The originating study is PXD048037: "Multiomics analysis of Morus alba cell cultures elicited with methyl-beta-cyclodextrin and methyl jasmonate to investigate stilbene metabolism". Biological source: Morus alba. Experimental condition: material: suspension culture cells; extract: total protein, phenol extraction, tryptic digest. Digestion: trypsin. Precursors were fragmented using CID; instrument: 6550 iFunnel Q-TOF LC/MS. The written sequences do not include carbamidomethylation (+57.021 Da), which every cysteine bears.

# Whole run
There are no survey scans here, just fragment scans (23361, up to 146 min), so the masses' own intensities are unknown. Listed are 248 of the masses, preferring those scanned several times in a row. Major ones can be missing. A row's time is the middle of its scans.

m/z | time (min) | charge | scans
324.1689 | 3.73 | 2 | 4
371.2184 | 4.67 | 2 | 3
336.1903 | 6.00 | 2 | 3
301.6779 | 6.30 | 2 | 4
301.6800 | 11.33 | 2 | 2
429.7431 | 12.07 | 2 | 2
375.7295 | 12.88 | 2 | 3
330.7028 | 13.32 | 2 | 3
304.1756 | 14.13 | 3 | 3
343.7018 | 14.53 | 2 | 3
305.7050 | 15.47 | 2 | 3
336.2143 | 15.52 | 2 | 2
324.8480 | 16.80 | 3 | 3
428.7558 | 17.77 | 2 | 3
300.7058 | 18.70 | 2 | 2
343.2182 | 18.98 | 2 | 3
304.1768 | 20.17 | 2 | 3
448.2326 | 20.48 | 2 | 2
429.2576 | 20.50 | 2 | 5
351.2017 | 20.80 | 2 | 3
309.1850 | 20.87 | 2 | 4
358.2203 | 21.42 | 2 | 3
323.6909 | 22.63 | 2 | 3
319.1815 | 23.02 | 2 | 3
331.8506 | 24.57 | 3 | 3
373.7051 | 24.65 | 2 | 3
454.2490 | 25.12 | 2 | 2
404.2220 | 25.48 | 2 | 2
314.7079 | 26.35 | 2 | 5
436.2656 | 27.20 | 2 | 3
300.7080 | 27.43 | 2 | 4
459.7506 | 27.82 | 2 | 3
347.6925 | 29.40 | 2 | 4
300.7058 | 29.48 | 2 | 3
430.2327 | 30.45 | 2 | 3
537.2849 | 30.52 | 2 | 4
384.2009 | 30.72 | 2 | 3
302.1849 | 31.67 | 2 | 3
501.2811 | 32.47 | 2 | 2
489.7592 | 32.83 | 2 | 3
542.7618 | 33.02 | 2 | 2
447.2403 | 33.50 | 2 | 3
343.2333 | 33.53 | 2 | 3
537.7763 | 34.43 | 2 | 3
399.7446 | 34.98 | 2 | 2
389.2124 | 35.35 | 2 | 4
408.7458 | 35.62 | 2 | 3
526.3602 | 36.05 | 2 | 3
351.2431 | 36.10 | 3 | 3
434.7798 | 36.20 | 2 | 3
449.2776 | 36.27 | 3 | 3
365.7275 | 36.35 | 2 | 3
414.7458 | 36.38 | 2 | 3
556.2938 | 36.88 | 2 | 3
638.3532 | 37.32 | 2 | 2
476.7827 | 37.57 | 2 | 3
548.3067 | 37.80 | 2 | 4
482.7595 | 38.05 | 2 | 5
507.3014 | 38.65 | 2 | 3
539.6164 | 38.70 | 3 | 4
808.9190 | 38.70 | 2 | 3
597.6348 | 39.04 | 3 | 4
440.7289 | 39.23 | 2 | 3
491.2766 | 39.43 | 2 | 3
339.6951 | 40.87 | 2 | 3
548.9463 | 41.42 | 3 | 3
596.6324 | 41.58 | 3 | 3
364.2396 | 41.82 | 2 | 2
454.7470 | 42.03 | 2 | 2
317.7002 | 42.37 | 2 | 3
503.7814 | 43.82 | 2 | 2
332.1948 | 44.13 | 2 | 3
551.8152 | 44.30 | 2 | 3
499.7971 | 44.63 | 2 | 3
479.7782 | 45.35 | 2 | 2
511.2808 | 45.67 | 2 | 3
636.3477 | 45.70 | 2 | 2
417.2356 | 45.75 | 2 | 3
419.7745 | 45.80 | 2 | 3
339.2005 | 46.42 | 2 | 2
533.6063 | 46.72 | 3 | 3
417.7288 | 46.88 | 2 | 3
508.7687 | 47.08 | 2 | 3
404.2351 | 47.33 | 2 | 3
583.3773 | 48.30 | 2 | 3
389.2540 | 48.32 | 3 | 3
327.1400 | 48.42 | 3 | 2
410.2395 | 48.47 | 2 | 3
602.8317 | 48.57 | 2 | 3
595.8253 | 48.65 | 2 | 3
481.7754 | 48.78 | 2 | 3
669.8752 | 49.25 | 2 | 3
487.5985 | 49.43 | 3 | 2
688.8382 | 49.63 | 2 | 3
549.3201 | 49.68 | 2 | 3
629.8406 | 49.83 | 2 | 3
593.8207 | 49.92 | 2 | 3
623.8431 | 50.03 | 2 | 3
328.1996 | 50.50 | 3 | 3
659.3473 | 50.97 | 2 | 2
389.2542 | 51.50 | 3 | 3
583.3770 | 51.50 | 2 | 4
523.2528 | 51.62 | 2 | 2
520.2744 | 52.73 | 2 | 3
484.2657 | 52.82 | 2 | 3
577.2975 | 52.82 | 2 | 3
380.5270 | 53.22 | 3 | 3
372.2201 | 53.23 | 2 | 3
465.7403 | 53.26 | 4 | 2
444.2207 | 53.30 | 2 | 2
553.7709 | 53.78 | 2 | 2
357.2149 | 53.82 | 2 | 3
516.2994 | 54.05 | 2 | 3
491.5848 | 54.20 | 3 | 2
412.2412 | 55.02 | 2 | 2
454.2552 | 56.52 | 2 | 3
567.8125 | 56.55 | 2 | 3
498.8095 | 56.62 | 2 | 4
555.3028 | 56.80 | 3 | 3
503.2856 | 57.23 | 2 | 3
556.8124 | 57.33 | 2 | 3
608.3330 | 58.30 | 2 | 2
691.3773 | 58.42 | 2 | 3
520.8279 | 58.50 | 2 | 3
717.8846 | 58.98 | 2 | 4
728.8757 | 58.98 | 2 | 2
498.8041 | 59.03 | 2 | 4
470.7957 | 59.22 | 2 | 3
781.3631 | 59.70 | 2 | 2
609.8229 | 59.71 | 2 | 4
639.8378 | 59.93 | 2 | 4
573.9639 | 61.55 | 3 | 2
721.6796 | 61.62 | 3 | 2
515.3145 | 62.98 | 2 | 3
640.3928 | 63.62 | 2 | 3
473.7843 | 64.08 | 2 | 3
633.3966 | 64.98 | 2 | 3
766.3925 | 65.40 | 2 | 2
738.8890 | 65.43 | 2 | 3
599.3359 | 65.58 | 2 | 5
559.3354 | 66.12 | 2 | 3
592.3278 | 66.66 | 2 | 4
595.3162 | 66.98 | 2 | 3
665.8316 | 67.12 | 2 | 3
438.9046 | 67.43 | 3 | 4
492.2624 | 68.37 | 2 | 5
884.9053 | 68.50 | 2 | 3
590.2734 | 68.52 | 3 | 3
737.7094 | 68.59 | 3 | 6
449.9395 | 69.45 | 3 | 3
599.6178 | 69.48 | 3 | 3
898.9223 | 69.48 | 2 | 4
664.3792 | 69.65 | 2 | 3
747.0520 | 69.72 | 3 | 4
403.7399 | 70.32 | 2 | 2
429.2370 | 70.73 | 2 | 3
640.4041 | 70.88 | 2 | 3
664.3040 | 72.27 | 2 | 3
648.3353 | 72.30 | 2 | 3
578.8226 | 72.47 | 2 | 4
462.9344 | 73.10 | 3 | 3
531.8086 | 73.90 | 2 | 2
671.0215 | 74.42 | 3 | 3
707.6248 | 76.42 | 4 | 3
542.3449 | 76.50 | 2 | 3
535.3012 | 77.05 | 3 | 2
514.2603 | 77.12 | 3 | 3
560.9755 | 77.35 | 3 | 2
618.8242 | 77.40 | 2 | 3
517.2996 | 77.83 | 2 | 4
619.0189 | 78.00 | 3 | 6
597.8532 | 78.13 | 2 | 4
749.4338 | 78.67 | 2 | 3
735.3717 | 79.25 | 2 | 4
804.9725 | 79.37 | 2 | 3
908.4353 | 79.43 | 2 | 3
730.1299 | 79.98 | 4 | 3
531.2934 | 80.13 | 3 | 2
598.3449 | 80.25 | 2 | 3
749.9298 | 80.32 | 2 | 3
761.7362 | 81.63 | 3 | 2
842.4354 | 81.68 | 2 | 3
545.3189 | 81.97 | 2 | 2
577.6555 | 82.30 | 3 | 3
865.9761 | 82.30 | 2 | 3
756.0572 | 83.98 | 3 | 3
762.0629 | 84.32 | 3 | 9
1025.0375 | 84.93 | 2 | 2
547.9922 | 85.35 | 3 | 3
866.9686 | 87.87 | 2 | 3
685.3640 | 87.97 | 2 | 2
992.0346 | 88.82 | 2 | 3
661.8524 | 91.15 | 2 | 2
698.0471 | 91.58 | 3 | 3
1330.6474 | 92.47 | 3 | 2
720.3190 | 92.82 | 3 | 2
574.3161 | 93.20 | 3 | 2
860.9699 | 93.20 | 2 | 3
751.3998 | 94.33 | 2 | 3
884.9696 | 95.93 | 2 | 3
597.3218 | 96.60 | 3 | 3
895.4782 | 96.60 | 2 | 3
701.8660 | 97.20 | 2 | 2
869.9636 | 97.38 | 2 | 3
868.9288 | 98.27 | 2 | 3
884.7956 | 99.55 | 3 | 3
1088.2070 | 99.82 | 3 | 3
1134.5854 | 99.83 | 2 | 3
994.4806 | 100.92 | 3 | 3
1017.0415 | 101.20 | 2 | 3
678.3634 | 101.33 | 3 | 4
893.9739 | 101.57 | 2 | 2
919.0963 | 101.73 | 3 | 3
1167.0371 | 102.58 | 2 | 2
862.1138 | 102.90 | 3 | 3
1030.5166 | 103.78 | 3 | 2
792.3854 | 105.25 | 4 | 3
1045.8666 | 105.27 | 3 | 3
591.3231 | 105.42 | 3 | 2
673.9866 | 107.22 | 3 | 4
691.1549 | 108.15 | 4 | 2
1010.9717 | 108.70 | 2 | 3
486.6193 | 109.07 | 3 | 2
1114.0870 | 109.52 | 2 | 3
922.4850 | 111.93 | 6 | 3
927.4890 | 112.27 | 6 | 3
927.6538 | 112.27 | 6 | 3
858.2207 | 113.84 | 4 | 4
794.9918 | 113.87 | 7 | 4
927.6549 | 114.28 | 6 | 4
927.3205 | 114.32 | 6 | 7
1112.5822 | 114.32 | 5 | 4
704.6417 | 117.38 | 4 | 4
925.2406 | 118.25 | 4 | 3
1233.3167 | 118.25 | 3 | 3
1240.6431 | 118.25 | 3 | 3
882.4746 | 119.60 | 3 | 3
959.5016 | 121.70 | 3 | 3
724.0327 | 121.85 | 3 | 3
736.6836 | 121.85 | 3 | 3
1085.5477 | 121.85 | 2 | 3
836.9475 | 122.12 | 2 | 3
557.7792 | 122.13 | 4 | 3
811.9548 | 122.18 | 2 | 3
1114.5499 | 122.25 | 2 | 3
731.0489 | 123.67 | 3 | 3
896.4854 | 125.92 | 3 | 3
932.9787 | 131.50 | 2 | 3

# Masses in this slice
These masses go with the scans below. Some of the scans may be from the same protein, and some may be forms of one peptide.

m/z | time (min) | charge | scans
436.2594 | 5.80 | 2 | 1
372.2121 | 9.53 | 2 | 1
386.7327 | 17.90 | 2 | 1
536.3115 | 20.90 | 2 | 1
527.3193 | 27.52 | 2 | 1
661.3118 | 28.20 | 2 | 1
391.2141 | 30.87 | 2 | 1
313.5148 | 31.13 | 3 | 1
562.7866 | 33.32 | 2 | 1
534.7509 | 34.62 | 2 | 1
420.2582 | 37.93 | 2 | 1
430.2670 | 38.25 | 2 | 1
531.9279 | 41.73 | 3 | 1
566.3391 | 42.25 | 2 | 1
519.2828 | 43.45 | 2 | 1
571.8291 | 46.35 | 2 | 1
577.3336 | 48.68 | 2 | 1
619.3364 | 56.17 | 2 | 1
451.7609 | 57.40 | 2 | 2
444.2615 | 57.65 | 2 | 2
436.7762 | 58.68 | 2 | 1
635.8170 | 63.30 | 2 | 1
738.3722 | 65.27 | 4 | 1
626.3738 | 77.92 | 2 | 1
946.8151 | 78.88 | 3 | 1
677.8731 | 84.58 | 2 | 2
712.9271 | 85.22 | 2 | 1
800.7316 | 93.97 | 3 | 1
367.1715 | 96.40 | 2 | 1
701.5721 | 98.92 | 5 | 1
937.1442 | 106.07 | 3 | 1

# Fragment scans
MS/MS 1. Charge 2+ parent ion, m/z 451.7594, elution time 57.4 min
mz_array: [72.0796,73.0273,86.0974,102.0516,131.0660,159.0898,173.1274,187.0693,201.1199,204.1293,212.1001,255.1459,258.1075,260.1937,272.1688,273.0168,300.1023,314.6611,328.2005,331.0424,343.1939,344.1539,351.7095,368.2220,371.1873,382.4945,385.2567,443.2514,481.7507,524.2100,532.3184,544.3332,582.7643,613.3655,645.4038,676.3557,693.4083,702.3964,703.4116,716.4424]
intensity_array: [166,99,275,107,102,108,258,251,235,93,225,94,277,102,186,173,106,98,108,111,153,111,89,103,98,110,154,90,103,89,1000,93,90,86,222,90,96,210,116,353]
Identified fragments: imm L/I at 86.0974; b2+ at 187.0693; y2-NH3+ at 255.1459; b3+ at 258.1075; y2+ at 272.1688; a4+ at 343.1939; y3-NH3+ at 368.2220; b4+ at 371.1873; y3+ at 385.2567; parent-NH3++ at 443.2514; y4+ at 532.3184; y5+ at 645.4038; y6+ at 716.4424
What it could be:
#1 ADALFLPR (99%)
Protein: Nucleoporin autopeptidase (L484_011825, W9SV07, Morus notabilis)

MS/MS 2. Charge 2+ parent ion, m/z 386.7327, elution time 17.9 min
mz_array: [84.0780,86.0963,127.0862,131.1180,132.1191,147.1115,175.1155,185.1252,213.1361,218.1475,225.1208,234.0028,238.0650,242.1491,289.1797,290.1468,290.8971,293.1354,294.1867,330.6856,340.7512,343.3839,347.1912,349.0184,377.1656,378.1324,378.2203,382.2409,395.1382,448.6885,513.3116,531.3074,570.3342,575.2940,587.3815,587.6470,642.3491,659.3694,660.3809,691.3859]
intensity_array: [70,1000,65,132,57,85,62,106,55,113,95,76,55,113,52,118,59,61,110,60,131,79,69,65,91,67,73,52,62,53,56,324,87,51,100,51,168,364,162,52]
Identified fragments: imm L/I at 86.0963; y1+ at 147.1115; LA internal at 185.1252; y2+ at 218.1475; b2-NH3+ at 225.1208; b2+ at 242.1491; y3+ at 289.1797; parent-NH3++ at 378.2203; y5+ at 531.3074; y6-NH3+ at 642.3491; y6+ at 659.3694
What it could be:
#1 IQELAAK (90%)
Protein: Nucleoporin autopeptidase (L484_011825, W9SV07, Morus notabilis)

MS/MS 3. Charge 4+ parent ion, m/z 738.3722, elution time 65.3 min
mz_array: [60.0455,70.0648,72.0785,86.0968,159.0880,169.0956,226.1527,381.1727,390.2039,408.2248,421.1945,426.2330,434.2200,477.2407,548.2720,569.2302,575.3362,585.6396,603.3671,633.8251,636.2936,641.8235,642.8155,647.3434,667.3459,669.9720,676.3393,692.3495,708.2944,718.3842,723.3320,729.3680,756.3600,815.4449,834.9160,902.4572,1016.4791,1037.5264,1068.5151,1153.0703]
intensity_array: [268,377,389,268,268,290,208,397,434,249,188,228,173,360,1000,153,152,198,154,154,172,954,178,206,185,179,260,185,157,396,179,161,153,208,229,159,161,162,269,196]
Identified fragments: imm S at 60.0455; imm P at 70.0648; imm V at 72.0785; imm L/I at 86.0968; PA internal at 169.0956; b2+ at 226.1527; y4+ at 390.2039; y9++ at 408.2248; PAVAS internal at 426.2330; y5+ at 477.2407; y6+ at 548.2720; y14++ at 641.8235; y7+ at 647.3434; b12-H2O++ at 667.3459; y15++ at 692.3495; y8+ at 718.3842; y9+ at 815.4449; b15++ at 834.9160; y10+ at 902.4572; b19-NH3++ at 1016.4791; b20++ at 1068.5151
What it could be:
#1 KPHTSTADLLTWSETPPADSPAVASGASR (90%)
Protein: DUF4057 domain-containing protein (L484_021568, W9S3B2, Morus notabilis)

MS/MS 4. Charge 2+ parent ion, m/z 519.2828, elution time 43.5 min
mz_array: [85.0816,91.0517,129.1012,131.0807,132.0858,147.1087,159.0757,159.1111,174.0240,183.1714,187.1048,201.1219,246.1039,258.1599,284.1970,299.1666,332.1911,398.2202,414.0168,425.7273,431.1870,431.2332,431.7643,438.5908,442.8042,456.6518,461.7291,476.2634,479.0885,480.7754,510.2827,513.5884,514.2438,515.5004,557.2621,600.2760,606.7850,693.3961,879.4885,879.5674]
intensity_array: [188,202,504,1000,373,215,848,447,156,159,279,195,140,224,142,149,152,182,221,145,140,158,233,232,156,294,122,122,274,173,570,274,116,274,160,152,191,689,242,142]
Identified fragments: y1-H2O+ at 129.1012; a2+ at 131.0807; b2+ at 159.0757; b3+ at 246.1039; y3+ at 332.1911; y6+ at 693.3961; y8+ at 879.4885
What it could be:
#1 SASVTFLGQK (90%)
Protein: Beta-galactosidase (L484_008787, W9SXA5, Morus notabilis)

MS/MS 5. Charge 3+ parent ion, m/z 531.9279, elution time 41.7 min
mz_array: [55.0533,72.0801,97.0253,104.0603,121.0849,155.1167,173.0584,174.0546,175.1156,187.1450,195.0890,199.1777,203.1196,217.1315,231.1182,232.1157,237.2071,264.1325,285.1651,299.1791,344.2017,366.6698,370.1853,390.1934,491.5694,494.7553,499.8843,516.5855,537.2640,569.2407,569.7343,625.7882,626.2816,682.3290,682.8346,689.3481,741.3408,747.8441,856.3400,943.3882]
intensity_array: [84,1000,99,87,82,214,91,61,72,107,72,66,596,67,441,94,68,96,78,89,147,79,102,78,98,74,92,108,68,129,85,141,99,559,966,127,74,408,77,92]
Identified fragments: imm V at 72.0801; GH internal at 195.0890; a2+ at 203.1196; b2+ at 231.1182; b3+ at 344.2017; y3+ at 390.1934; y10++ at 569.2407; y11++ at 625.7882; y12++ at 682.3290; y6+ at 741.3408; y13++ at 747.8441; y8+ at 943.3882
What it could be:
#1 VMLLGHSDSYTQDK (99%)
Protein: Pectate lyase (L484_018936, W9RSL5, Morus notabilis)

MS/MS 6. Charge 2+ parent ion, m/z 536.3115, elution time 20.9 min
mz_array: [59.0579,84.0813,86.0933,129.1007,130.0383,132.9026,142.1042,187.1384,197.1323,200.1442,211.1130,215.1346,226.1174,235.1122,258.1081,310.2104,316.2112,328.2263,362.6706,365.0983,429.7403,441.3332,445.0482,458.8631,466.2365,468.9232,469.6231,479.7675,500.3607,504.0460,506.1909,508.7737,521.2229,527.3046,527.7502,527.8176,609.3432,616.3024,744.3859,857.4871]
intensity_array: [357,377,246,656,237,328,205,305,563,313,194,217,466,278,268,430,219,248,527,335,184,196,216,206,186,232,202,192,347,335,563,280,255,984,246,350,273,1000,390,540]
Identified fragments: imm K-NH3 at 84.0813; b2-H2O+ at 197.1323; b3-H2O+ at 310.2104; b3+ at 328.2263; y8++ at 479.7675; parent-H2O++ at 527.3046; y5+ at 616.3024; y6+ at 744.3859; y7+ at 857.4871
What it could be:
#1 ITIKPQTDR (99%)
Protein: Adenosylhomocysteinase (L484_026840, W9R5W4, Morus notabilis)

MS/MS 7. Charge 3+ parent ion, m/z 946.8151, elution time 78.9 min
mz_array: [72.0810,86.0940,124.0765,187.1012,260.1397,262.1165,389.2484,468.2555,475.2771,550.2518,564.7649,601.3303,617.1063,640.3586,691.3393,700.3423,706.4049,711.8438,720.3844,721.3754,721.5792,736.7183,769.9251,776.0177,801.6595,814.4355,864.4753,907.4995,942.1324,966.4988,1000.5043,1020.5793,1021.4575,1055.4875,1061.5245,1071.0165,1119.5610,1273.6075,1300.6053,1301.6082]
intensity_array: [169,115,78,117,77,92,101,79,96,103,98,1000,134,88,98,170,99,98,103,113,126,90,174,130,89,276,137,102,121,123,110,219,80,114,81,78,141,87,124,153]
Identified fragments: imm V at 72.0810; imm L/I at 86.0940; FN internal at 262.1165; y3+ at 389.2484; y5+ at 601.3303; y14++ at 700.3423; b14++ at 720.3844; b15++ at 769.9251; y8+ at 814.4355; b9+ at 907.4995; y10+ at 1000.5043; b10+ at 1020.5793; b23++ at 1119.5610; y13+ at 1300.6053; y13+ iso1 at 1301.6082
What it could be:
#1 VGQISHSVVLGTFNVGDQGEGGVPDLTR (90%)
Protein: Large proline-rich protein BAG6 (L484_011666, W9RF91, Morus notabilis)

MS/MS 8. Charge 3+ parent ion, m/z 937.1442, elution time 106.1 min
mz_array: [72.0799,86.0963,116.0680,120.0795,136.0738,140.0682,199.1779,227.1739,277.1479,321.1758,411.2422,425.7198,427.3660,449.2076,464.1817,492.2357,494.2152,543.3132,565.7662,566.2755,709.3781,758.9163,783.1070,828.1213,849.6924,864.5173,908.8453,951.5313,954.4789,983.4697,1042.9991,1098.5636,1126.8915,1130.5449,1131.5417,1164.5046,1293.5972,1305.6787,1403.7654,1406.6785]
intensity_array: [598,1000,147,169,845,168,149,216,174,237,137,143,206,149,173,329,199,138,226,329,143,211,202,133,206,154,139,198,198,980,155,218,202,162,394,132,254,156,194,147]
Identified fragments: imm V at 72.0799; imm L/I at 86.0963; imm F at 120.0795; imm Y at 136.0738; a2+ at 199.1779; b2+ at 227.1739; y3+ at 321.1758; y9++ at 492.2357; y10++ at 565.7662; b9-H2O+ at 864.5173; y9+ at 983.4697; y10+ at 1130.5449; y11+ at 1293.5972; b14+ at 1403.7654; y12+ at 1406.6785
What it could be:
#1 LLSSPVTLASYGDVLYFPSYDTVSSK (60%)
#2 another sequence or form (40%)
Protein: Complex III subunit II (a-MPP, Q948V5, Morus alba), if the peptide is right

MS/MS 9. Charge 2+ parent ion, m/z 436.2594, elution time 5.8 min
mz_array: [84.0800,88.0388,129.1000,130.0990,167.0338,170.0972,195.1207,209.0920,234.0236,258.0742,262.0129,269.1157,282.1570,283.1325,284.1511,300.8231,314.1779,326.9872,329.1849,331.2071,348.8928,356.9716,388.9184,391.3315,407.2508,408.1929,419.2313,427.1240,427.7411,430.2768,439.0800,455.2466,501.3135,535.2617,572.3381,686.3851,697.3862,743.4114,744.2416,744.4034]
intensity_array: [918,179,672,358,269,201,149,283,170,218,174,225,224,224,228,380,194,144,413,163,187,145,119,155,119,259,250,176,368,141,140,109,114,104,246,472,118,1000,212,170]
Identified fragments: imm K-NH3 at 84.0800; b3-H2O+ at 282.1570; y3-NH3+ at 314.1779; y3+ at 331.2071; parent-NH3++ at 427.7411; y4+ at 430.2768; y5+ at 501.3135; y6+ at 572.3381; y7+ at 686.3851; b8+ at 697.3862; y8+ at 743.4114
What it could be:
#1 KGNAAVGVR (99%)
Protein: Proteasome subunit alpha type (L484_026660, W9SKJ6, Morus notabilis)

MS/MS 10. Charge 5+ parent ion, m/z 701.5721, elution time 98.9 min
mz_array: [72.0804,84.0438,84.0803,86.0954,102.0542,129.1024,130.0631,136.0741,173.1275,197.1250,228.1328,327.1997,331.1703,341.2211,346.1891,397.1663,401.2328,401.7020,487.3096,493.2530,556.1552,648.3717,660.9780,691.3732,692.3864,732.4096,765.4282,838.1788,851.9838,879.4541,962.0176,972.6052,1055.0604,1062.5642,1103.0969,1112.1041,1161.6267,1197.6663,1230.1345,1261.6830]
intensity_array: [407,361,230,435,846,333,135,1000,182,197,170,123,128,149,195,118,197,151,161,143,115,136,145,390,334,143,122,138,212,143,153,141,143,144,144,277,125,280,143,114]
Identified fragments: nothing assigned
What it could be: no peptide assigned

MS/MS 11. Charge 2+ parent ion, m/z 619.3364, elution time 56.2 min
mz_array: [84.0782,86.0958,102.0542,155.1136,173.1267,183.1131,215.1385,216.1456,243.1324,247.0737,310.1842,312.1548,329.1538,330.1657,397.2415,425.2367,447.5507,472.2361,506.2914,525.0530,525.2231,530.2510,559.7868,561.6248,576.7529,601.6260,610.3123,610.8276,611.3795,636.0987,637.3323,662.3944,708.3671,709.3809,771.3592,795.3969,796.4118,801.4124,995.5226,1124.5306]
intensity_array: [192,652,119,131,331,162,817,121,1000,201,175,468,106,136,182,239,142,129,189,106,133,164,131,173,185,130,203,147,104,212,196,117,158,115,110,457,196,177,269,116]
Identified fragments: imm L/I at 86.0958; imm E at 102.0542; a2+ at 215.1385; b2+ at 243.1324; b3-H2O+ at 312.1548; b3+ at 330.1657; b4-H2O+ at 425.2367; y4+ at 506.2914; parent-H2O++ at 610.3123; y5+ at 637.3323; y6+ at 708.3671; y7+ at 795.3969; y9+ at 995.5226
What it could be:
#1 LESISAMPVYK (90%)
Protein: Nucleoporin autopeptidase (L484_011825, W9SV07, Morus notabilis)

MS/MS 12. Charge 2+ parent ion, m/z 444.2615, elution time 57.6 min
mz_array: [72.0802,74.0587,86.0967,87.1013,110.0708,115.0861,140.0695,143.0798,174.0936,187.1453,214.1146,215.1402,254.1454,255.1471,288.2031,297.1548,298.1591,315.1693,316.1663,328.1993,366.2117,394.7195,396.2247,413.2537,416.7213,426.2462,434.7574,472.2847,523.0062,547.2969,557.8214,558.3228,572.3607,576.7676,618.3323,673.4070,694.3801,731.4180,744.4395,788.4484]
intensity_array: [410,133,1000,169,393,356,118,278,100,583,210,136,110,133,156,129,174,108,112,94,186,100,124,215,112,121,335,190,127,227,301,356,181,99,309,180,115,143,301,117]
Identified fragments: imm V at 72.0802; imm L/I at 86.0967; imm L/I iso1 at 87.1013; y2+ at 288.2031; y6++ at 366.2117; y7++ at 394.7195; y4+ at 547.2969; y5+ at 618.3323; y6+ at 731.4180; y7+ at 788.4484
What it could be:
#1 VGLAQMLR (99%)
Protein: pyridoxal 5'-phosphate synthase (glutamine hydrolyzing) (L484_022003, W9RXB1, Morus notabilis)

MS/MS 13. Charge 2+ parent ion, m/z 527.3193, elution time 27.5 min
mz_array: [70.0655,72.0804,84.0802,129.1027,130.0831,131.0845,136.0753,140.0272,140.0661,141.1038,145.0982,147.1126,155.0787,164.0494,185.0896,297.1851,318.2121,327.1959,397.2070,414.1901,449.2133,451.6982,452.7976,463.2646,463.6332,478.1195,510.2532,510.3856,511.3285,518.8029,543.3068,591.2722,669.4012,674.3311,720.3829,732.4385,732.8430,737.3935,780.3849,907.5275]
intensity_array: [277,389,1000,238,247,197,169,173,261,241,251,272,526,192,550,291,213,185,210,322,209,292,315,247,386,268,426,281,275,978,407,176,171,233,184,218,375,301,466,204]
Identified fragments: imm P at 70.0655; imm V at 72.0804; imm K-NH3 at 84.0802; y1-H2O+ at 129.1027; y1+ at 147.1126; PEVA internal at 397.2070; y9++ at 463.2646; b5+ at 511.3285; parent-NH3++ at 518.8029; y5+ at 543.3068; b7-NH3+ at 720.3829; b9+ at 907.5275
What it could be:
#1 KPATLPEVAK (90%)
Protein: DUF4057 domain-containing protein (L484_021568, W9S3B2, Morus notabilis)

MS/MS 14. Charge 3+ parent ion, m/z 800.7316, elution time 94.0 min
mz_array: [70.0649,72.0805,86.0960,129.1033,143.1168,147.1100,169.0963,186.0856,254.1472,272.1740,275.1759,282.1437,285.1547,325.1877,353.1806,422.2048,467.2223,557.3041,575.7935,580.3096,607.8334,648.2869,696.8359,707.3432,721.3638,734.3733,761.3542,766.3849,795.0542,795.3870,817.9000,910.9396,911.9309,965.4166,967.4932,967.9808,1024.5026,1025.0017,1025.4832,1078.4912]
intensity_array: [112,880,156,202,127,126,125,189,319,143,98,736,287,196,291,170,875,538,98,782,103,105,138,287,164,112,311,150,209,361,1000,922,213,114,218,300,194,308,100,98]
Identified fragments: imm P at 70.0649; imm V at 72.0805; imm L/I at 86.0960; y1-H2O+ at 129.1033; y1+ at 147.1100; AN internal at 186.0856; a3+ at 254.1472; y2+ at 275.1759; b3+ at 282.1437; VAN internal at 285.1547; a4+ at 325.1877; b4+ at 353.1806; b5+ at 467.2223; y5+ at 557.3041; b6+ at 580.3096; y12++ at 696.8359; y13++ at 761.3542; b7+ at 766.3849; parent-NH3+++ at 795.0542; parent-NH3+++ iso1 at 795.3870; y14++ at 817.9000; y15++ at 910.9396; y16++ at 967.4932; y17++ at 1024.5026; y17++ iso1 at 1025.0017
What it could be:
#1 (-17.03)-QAVANLWIEVEAHHFDPNAQK (99%)
Protein: glutathione transferase (L484_009075, W9QWQ9, Morus notabilis)

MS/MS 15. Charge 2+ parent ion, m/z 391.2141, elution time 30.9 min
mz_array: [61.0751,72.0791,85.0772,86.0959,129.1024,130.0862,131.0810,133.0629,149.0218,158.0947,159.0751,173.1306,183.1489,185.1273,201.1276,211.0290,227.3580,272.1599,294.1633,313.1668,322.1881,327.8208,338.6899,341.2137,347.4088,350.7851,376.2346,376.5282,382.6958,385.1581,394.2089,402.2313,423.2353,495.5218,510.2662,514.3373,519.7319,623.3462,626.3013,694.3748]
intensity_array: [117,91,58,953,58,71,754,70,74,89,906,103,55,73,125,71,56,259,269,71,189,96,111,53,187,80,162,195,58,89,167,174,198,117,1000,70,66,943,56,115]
Identified fragments: imm L/I at 86.0959; a2+ at 131.0810; y1-NH3+ at 158.0947; b2+ at 159.0751; AL internal at 185.1273; b3+ at 272.1599; y2+ at 322.1881; y6-H2O++ at 338.6899; parent-NH3++ at 382.6958; y3+ at 423.2353; y4+ at 510.2662; y5+ at 623.3462; y6+ at 694.3748
What it could be:
#1 SALSTFR (98%)
Protein: Uncharacterized protein (L484_013791, W9QQG0, Morus notabilis)

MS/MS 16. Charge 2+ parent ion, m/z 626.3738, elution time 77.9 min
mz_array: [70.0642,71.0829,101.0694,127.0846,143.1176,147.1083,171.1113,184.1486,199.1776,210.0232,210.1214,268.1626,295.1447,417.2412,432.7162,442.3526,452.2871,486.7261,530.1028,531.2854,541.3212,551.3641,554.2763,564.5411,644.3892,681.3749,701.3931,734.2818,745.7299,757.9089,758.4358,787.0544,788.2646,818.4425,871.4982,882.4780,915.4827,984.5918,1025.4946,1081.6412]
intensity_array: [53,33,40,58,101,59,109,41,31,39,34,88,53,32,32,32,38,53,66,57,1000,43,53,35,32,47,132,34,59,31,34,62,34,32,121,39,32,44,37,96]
Identified fragments: imm P at 70.0642; a2+ at 143.1176; b2+ at 171.1113; b3+ at 268.1626; y3+ at 417.2412; y5+ at 531.2854; y11++ at 541.3212; b6+ at 551.3641; y7+ at 701.3931; y9+ at 871.4982; y10+ at 984.5918; y11+ at 1081.6412
What it could be:
#1 AVPLGLGLGGLER (99%)
Protein: Large proline-rich protein BAG6 (L484_011666, W9RF91, Morus notabilis)

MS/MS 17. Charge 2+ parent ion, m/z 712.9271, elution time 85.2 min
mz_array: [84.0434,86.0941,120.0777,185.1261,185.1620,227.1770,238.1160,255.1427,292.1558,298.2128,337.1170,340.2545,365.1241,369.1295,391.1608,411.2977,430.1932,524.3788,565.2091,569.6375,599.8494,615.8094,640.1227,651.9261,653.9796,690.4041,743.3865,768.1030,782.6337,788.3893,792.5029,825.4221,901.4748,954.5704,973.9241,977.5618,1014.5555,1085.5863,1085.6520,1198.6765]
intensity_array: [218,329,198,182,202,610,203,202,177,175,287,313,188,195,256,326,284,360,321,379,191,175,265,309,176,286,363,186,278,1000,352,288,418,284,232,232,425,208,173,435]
Identified fragments: imm Q-NH3 at 84.0434; imm L/I at 86.0941; LA internal at 185.1261; b2+ at 227.1770; ILA internal at 298.2128; b3+ at 340.2545; b4+ at 411.2977; b5+ at 524.3788; y11++ at 599.8494; y7+ at 788.3893; y8+ at 901.4748; b9-NH3+ at 977.5618; y9+ at 1014.5555; y10+ at 1085.5863; y11+ at 1198.6765
What it could be:
#1 LILAILDNQNLGK (90%)
Protein: SS18 N-terminal domain-containing protein (L484_023442, W9S2C4, Morus notabilis)

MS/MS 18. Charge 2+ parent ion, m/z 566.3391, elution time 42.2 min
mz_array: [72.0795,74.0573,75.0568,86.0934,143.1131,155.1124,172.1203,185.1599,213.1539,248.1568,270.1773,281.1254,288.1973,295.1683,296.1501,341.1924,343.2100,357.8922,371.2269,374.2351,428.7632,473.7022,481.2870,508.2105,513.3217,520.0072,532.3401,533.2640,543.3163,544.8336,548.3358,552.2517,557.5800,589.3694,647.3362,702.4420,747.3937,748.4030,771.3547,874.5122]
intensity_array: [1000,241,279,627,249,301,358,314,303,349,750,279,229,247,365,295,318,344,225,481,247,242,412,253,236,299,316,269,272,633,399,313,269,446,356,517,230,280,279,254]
Identified fragments: imm L/I at 86.0934; y2+ at 248.1568; y6-NH3++ at 343.2100; y8-H2O++ at 428.7632; y9++ at 481.2870; y4+ at 532.3401; b6+ at 543.3163; y5+ at 589.3694; y6+ at 702.4420
What it could be:
#1 LGSTAIGLK(+43.01)TK (70%)
#2 LGSTAIGLKTK(+43.01) (20%)
The site of the modification is ambiguous.
Protein: Proteasome subunit alpha type (L484_024735, W9RD00, Morus notabilis)

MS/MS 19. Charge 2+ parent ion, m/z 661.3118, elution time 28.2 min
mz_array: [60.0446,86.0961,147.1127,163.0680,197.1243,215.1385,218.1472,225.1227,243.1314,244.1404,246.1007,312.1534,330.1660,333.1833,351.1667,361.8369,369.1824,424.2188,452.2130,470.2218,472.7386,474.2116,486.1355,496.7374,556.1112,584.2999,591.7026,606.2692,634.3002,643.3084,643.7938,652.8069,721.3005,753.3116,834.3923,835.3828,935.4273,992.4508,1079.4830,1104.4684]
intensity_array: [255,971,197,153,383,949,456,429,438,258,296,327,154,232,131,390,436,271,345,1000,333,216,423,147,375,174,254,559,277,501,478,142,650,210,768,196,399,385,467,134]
Identified fragments: imm S at 60.0446; imm L/I at 86.0961; y1+ at 147.1127; a2+ at 215.1385; y2+ at 218.1472; b2-H2O+ at 225.1227; b2+ at 243.1314; b3-H2O+ at 312.1534; b3+ at 330.1660; y3+ at 333.1833; b4-H2O+ at 369.1824; b5-H2O+ at 470.2218; y10++ at 496.7374; y6+ at 606.2692; parent-NH3++ at 652.8069; y7+ at 721.3005; y8+ at 834.3923; y9+ at 935.4273; y10+ at 992.4508; y11+ at 1079.4830; b11+ at 1104.4684
What it could be:
#1 ELSGTLDSDADAK (99%)
Protein: DUF4057 domain-containing protein (L484_021568, W9S3B2, Morus notabilis)

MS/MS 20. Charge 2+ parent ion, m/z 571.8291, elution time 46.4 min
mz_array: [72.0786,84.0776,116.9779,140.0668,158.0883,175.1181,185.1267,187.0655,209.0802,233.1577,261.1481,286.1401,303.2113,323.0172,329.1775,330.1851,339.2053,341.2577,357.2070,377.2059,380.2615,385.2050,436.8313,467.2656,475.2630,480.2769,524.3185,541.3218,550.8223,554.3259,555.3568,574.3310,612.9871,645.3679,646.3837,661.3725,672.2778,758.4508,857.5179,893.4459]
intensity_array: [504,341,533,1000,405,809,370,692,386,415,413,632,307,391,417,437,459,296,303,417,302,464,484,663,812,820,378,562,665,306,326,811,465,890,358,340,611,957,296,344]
Identified fragments: imm V at 72.0786; y1+ at 175.1181; b3+ at 286.1401; b4+ at 385.2050; y3+ at 475.2630; b5-H2O+ at 480.2769; y4+ at 574.3310; y5+ at 645.3679; y6+ at 758.4508; y7+ at 857.5179
What it could be:
#1 EGVVLAVEK(+43.01)R (80%)
#2 another sequence or form (20%)
Protein: Proteasome subunit alpha type (L484_024735, W9RD00, Morus notabilis), if the peptide is right

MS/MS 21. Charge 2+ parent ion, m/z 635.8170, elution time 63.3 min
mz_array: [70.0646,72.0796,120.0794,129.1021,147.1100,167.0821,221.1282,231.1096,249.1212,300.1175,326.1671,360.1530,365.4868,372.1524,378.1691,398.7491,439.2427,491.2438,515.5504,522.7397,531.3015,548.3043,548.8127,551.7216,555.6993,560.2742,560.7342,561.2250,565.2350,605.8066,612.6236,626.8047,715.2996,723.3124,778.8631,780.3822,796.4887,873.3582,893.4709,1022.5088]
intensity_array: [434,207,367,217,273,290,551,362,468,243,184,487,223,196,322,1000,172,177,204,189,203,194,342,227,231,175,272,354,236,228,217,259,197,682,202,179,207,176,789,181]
Identified fragments: imm F at 120.0794; y1-H2O+ at 129.1021; y1+ at 147.1100; a2+ at 221.1282; b2-H2O+ at 231.1096; b2+ at 249.1212; b3-H2O+ at 360.1530; b3+ at 378.1691; b4+ at 491.2438; b5-H2O+ at 560.2742; parent-H2O++ at 626.8047; y7+ at 780.3822; y8+ at 893.4709; y9+ at 1022.5088
What it could be:
#1 FTELSGNDIFK (90%)
Protein: DUF4057 domain-containing protein (L484_021568, W9S3B2, Morus notabilis)

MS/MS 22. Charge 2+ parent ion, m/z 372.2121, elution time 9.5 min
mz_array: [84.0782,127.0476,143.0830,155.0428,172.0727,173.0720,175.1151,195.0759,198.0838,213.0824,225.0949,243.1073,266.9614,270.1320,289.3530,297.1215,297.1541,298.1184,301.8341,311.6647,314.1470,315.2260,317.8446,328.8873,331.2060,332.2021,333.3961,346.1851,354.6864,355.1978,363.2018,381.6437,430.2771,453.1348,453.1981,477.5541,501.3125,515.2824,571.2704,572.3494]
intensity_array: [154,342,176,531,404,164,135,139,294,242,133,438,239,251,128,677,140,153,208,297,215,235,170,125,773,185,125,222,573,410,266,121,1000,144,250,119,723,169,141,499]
Against scan 9, the neutral mass is about 128.09 Da lighter. Shared peaks include scan 9's y3+, y4+, y5+ and y6+.
Identified fragments: b2-NH3+ at 155.0428; b2+ at 172.0727; b3-H2O+ at 225.0949; b3+ at 243.1073; b4-NH3+ at 297.1215; b4+ at 314.1470; y3+ at 331.2060; parent-H2O++ at 363.2018; y4+ at 430.2771; y5+ at 501.3125; y6+ at 572.3494
What it could be:
#1 GNAAVGVR (95%)
Protein: Proteasome subunit alpha type (L484_026660, W9SKJ6, Morus notabilis)

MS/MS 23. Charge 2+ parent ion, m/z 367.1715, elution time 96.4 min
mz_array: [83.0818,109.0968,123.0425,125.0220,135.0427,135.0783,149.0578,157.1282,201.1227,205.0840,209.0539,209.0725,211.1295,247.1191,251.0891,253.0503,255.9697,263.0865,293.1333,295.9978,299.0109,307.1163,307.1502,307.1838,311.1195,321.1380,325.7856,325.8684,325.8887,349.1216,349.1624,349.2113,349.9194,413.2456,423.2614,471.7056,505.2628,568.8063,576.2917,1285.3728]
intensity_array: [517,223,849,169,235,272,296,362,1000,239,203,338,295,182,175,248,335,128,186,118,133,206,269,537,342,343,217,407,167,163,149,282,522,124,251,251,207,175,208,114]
Identified fragments: nothing assigned
What it could be: no confident match

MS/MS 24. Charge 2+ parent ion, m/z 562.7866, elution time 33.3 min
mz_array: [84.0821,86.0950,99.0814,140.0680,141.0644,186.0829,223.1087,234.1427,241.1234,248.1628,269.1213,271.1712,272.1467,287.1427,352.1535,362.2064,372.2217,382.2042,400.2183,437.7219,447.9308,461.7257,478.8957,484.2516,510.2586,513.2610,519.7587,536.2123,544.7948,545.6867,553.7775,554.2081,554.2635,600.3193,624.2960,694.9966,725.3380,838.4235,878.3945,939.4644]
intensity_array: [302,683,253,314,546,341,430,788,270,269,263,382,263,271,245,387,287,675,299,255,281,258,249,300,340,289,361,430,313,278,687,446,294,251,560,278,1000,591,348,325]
Identified fragments: imm L/I at 86.0950; b3+ at 186.0829; y2+ at 234.1427; b4-H2O+ at 269.1213; y3+ at 362.2064; a5+ at 372.2217; b5-H2O+ at 382.2042; b5+ at 400.2183; y8-NH3++ at 461.7257; parent-H2O++ at 553.7775; parent-NH3++ at 554.2635; y5+ at 624.2960; y6+ at 725.3380; y7+ at 838.4235; y8+ at 939.4644
What it could be:
#1 GGATITDFQSK (99%)
Protein: RNA-binding protein Nova-1 (L484_007994, W9QT90, Morus notabilis)

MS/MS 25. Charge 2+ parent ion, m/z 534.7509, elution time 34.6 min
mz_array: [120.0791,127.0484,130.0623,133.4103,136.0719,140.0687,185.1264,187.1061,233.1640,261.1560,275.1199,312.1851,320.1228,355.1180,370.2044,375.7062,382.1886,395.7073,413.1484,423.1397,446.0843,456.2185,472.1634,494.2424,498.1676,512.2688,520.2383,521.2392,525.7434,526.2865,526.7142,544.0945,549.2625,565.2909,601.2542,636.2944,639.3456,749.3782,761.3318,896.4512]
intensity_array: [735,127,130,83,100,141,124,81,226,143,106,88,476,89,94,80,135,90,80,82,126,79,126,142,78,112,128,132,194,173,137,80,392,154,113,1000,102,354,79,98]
Identified fragments: imm F at 120.0791; b3+ at 320.1228; b5+ at 520.2383; parent-H2O++ at 525.7434; y5+ at 549.2625; y6+ at 636.2944; y7+ at 749.3782; y8+ at 896.4512
What it could be:
#1 GDFLSGTTDR (90%)
Protein: RNA-binding protein Nova-1 (L484_007994, W9QT90, Morus notabilis)

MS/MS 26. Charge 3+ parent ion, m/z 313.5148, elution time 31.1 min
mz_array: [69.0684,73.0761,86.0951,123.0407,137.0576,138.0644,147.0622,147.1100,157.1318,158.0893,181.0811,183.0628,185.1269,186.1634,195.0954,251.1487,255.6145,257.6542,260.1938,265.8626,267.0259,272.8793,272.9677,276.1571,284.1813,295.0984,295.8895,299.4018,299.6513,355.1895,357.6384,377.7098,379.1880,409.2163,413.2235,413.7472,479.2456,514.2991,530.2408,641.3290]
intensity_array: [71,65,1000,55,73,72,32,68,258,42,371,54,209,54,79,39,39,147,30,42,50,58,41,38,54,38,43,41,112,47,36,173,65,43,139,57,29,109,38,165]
Identified fragments: imm L/I at 86.0951; y1+ at 147.1100; a2+ at 157.1318; b2+ at 185.1269; y4-H2O++ at 255.6145; y2+ at 276.1571; y6++ at 377.7098; y7++ at 413.2235; y5+ at 641.3290
What it could be:
#1 IAILDHEK (95%)
Protein: glucose-6-phosphate 1-epimerase (L484_016733, W9QVI3, Morus notabilis)

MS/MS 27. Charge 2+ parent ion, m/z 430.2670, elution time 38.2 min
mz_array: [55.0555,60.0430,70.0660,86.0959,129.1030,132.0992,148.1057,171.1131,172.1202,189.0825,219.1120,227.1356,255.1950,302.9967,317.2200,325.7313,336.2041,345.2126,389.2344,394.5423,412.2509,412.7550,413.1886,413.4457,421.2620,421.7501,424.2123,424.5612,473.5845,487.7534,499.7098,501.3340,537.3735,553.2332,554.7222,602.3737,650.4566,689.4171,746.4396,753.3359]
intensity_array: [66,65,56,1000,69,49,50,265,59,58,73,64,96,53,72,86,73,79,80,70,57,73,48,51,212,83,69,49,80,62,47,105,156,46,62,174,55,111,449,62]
Identified fragments: imm S at 60.0430; imm L/I at 86.0959; y1-H2O+ at 129.1030; b2+ at 171.1131; y3+ at 317.2200; y7-H2O++ at 336.2041; y7++ at 345.2126; parent-H2O++ at 421.2620; parent-NH3++ at 421.7501; y5+ at 501.3340; y7+ at 689.4171; y8+ at 746.4396
What it could be:
#1 LGSTAIGLK (90%)
Protein: Proteasome subunit alpha type (L484_024735, W9RD00, Morus notabilis)

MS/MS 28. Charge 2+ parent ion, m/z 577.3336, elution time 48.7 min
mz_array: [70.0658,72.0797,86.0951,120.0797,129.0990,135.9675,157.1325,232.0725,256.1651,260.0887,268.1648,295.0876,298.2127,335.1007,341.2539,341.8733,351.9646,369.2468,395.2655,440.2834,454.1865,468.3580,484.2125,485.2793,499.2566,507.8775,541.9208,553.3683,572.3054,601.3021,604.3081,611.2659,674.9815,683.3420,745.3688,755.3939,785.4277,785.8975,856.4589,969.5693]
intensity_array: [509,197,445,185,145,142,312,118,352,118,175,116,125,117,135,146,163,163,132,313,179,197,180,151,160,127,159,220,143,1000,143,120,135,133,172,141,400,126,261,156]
Identified fragments: imm P at 70.0658; imm L/I at 86.0951; a2+ at 157.1325; LAA internal at 256.1651; b3+ at 298.2127; a4+ at 341.2539; b4+ at 369.2468; b5+ at 440.2834; y9++ at 485.2793; b6+ at 553.3683; y5+ at 601.3021; y7+ at 785.4277; y8+ at 856.4589
What it could be:
#1 AILAAIPNSQR (90%)
Protein: Mediator of RNA polymerase II transcription subunit 30 (L484_010110, W9QC57, Morus notabilis)

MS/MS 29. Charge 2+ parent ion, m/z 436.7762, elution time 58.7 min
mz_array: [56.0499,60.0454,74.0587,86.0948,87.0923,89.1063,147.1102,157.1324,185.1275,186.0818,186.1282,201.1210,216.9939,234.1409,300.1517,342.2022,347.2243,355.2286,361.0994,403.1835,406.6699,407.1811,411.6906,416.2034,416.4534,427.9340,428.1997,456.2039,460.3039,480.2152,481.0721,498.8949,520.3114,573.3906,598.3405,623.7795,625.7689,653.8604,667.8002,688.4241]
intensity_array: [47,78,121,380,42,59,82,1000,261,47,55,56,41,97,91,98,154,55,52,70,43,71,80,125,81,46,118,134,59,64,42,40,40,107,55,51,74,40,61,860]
Identified fragments: imm L/I at 86.0948; y1+ at 147.1102; a2+ at 157.1324; b2+ at 185.1275; LS internal at 201.1210; y2+ at 234.1409; b3+ at 300.1517; y3+ at 347.2243; y4+ at 460.3039; y5+ at 573.3906; y6+ at 688.4241
What it could be:
#1 AIDLILSK (99%)
Protein: RNA-binding protein Nova-1 (L484_007994, W9QT90, Morus notabilis)

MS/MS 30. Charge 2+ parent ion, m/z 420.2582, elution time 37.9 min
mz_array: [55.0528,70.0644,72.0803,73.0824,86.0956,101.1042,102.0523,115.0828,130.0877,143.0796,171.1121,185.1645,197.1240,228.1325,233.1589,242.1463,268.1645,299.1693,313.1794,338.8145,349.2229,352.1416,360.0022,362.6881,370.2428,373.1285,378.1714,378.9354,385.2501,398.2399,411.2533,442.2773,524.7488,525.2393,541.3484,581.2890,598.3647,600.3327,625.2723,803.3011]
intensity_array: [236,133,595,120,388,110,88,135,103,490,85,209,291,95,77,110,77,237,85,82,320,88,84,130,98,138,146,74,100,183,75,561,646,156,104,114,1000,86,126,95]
Identified fragments: imm P at 70.0644; imm V at 72.0803; imm V iso1 at 73.0824; imm L/I at 86.0956; b2+ at 143.0796; AV internal at 171.1121; AVG internal at 228.1325; b3+ at 242.1463; GPL internal at 268.1645; b4+ at 299.1693; y7++ at 349.2229; a5+ at 370.2428; y3+ at 385.2501; b5+ at 398.2399; parent-H2O++ at 411.2533; y4+ at 442.2773; y5+ at 541.3484; y6+ at 598.3647
What it could be:
#1 AAVGVGPLR (99%)
Protein: SCP domain-containing protein (L484_011731, W9RXA0, Morus notabilis)

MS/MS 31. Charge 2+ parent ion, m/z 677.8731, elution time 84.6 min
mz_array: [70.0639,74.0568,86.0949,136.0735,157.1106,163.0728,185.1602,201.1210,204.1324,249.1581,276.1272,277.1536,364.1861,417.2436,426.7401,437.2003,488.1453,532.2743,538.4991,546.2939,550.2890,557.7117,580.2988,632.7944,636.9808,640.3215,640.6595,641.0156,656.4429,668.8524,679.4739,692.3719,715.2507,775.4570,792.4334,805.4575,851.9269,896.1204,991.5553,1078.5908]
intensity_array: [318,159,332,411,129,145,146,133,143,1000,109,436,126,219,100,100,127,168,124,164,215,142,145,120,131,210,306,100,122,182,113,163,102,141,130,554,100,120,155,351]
Identified fragments: imm L/I at 86.0949; imm Y at 136.0735; LS internal at 201.1210; a2+ at 249.1581; b2+ at 277.1536; b3+ at 364.1861; y3+ at 417.2436; b5-H2O+ at 532.2743; b5+ at 550.2890; y5+ at 692.3719; b7-H2O+ at 792.4334; y6+ at 805.4575; y8+ at 991.5553; y9+ at 1078.5908
What it could be:
#1 YLSSVLFQELR (99%)
Protein: Cysteine synthase (L484_012393, W9QLN4, Morus notabilis)

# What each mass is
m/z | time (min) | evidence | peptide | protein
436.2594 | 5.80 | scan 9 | KGNAAVGVR | Proteasome subunit alpha type (W9SKJ6)
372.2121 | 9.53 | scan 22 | GNAAVGVR | Proteasome subunit alpha type (W9SKJ6)
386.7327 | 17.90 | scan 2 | IQELAAK | Nucleoporin autopeptidase (W9SV07)
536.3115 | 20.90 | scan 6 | ITIKPQTDR | Adenosylhomocysteinase (W9R5W4)
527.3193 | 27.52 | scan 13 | KPATLPEVAK | DUF4057 domain-containing protein (W9S3B2)
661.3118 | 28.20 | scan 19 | ELSGTLDSDADAK | DUF4057 domain-containing protein (W9S3B2)
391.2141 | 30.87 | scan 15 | SALSTFR | Uncharacterized protein (W9QQG0)
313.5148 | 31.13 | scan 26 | IAILDHEK | glucose-6-phosphate 1-epimerase (W9QVI3)
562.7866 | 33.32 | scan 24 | GGATITDFQSK | RNA-binding protein Nova-1 (W9QT90)
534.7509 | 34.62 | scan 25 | GDFLSGTTDR | RNA-binding protein Nova-1 (W9QT90)
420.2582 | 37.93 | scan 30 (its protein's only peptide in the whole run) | AAVGVGPLR | SCP domain-containing protein (W9RXA0) (rests on one peptide)
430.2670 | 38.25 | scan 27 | LGSTAIGLK | Proteasome subunit alpha type (W9RD00)
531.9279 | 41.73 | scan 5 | VMLLGHSDSYTQDK | Pectate lyase (W9RSL5)
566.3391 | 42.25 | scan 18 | LGSTAIGLK(+43.01)TK (site uncertain) | Proteasome subunit alpha type (W9RD00)
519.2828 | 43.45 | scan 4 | SASVTFLGQK | Beta-galactosidase (W9SXA5)
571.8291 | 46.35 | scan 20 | EGVVLAVEK(+43.01)R (uncertain) | Proteasome subunit alpha type (W9RD00), if the peptide is right
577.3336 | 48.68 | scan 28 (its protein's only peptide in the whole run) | AILAAIPNSQR | Mediator of RNA polymerase II transcription subunit 30 (W9QC57) (rests on one peptide)
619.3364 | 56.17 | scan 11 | LESISAMPVYK | Nucleoporin autopeptidase (W9SV07)
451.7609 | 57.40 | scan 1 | ADALFLPR | Nucleoporin autopeptidase (W9SV07)
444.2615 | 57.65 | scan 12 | VGLAQMLR | pyridoxal 5'-phosphate synthase (glutamine hydrolyzing) (W9RXB1)
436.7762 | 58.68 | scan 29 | AIDLILSK | RNA-binding protein Nova-1 (W9QT90)
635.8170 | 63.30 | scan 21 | FTELSGNDIFK | DUF4057 domain-containing protein (W9S3B2)
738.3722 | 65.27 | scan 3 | KPHTSTADLLTWSETPPADSPAVASGASR | DUF4057 domain-containing protein (W9S3B2)
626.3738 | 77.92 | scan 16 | AVPLGLGLGGLER | Large proline-rich protein BAG6 (W9RF91)
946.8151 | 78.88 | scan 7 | VGQISHSVVLGTFNVGDQGEGGVPDLTR | Large proline-rich protein BAG6 (W9RF91)
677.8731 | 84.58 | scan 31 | YLSSVLFQELR | Cysteine synthase (W9QLN4)
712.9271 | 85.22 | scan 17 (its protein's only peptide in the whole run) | LILAILDNQNLGK | SS18 N-terminal domain-containing protein (W9S2C4) (rests on one peptide)
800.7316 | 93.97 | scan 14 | (-17.03)-QAVANLWIEVEAHHFDPNAQK | glutathione transferase (W9QWQ9)
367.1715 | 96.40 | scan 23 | unlabelled | -
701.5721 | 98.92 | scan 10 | unlabelled | -
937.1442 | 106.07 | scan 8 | LLSSPVTLASYGDVLYFPSYDTVSSK (uncertain) | a-MPP, if the peptide is right

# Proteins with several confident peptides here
- Scans 1, 2 and 11: 3 peptides of Nucleoporin autopeptidase (L484_011825, W9SV07, Morus notabilis). These scans cover residues 364-374, 722-729 and 865-871 of its 1018 residues.
- Scans 3, 13, 19 and 21: 4 peptides of DUF4057 domain-containing protein (L484_021568, W9S3B2, Morus notabilis). These scans cover residues 9-37, 135-144, 147-159 and 233-243 of its 296 residues.
- Scans 7 and 16: 2 peptides of Large proline-rich protein BAG6 (L484_011666, W9RF91, Morus notabilis). These scans cover residues 132-159 and 558-570 of its 790 residues.
- Scans 9 and 22: 2 peptides of Proteasome subunit alpha type (L484_026660, W9SKJ6, Morus notabilis). These scans cover residues 29-37 of its 239 residues.
- Scans 18 and 27: 2 peptides of Proteasome subunit alpha type (L484_024735, W9RD00, Morus notabilis). These scans cover residues 43-53 of its 247 residues. Scan 20 may belong here too.
- Scans 24, 25 and 29: 3 peptides of RNA-binding protein Nova-1 (L484_007994, W9QT90, Morus notabilis). These scans cover residues 68-78, 198-205 and 308-317 of its 349 residues.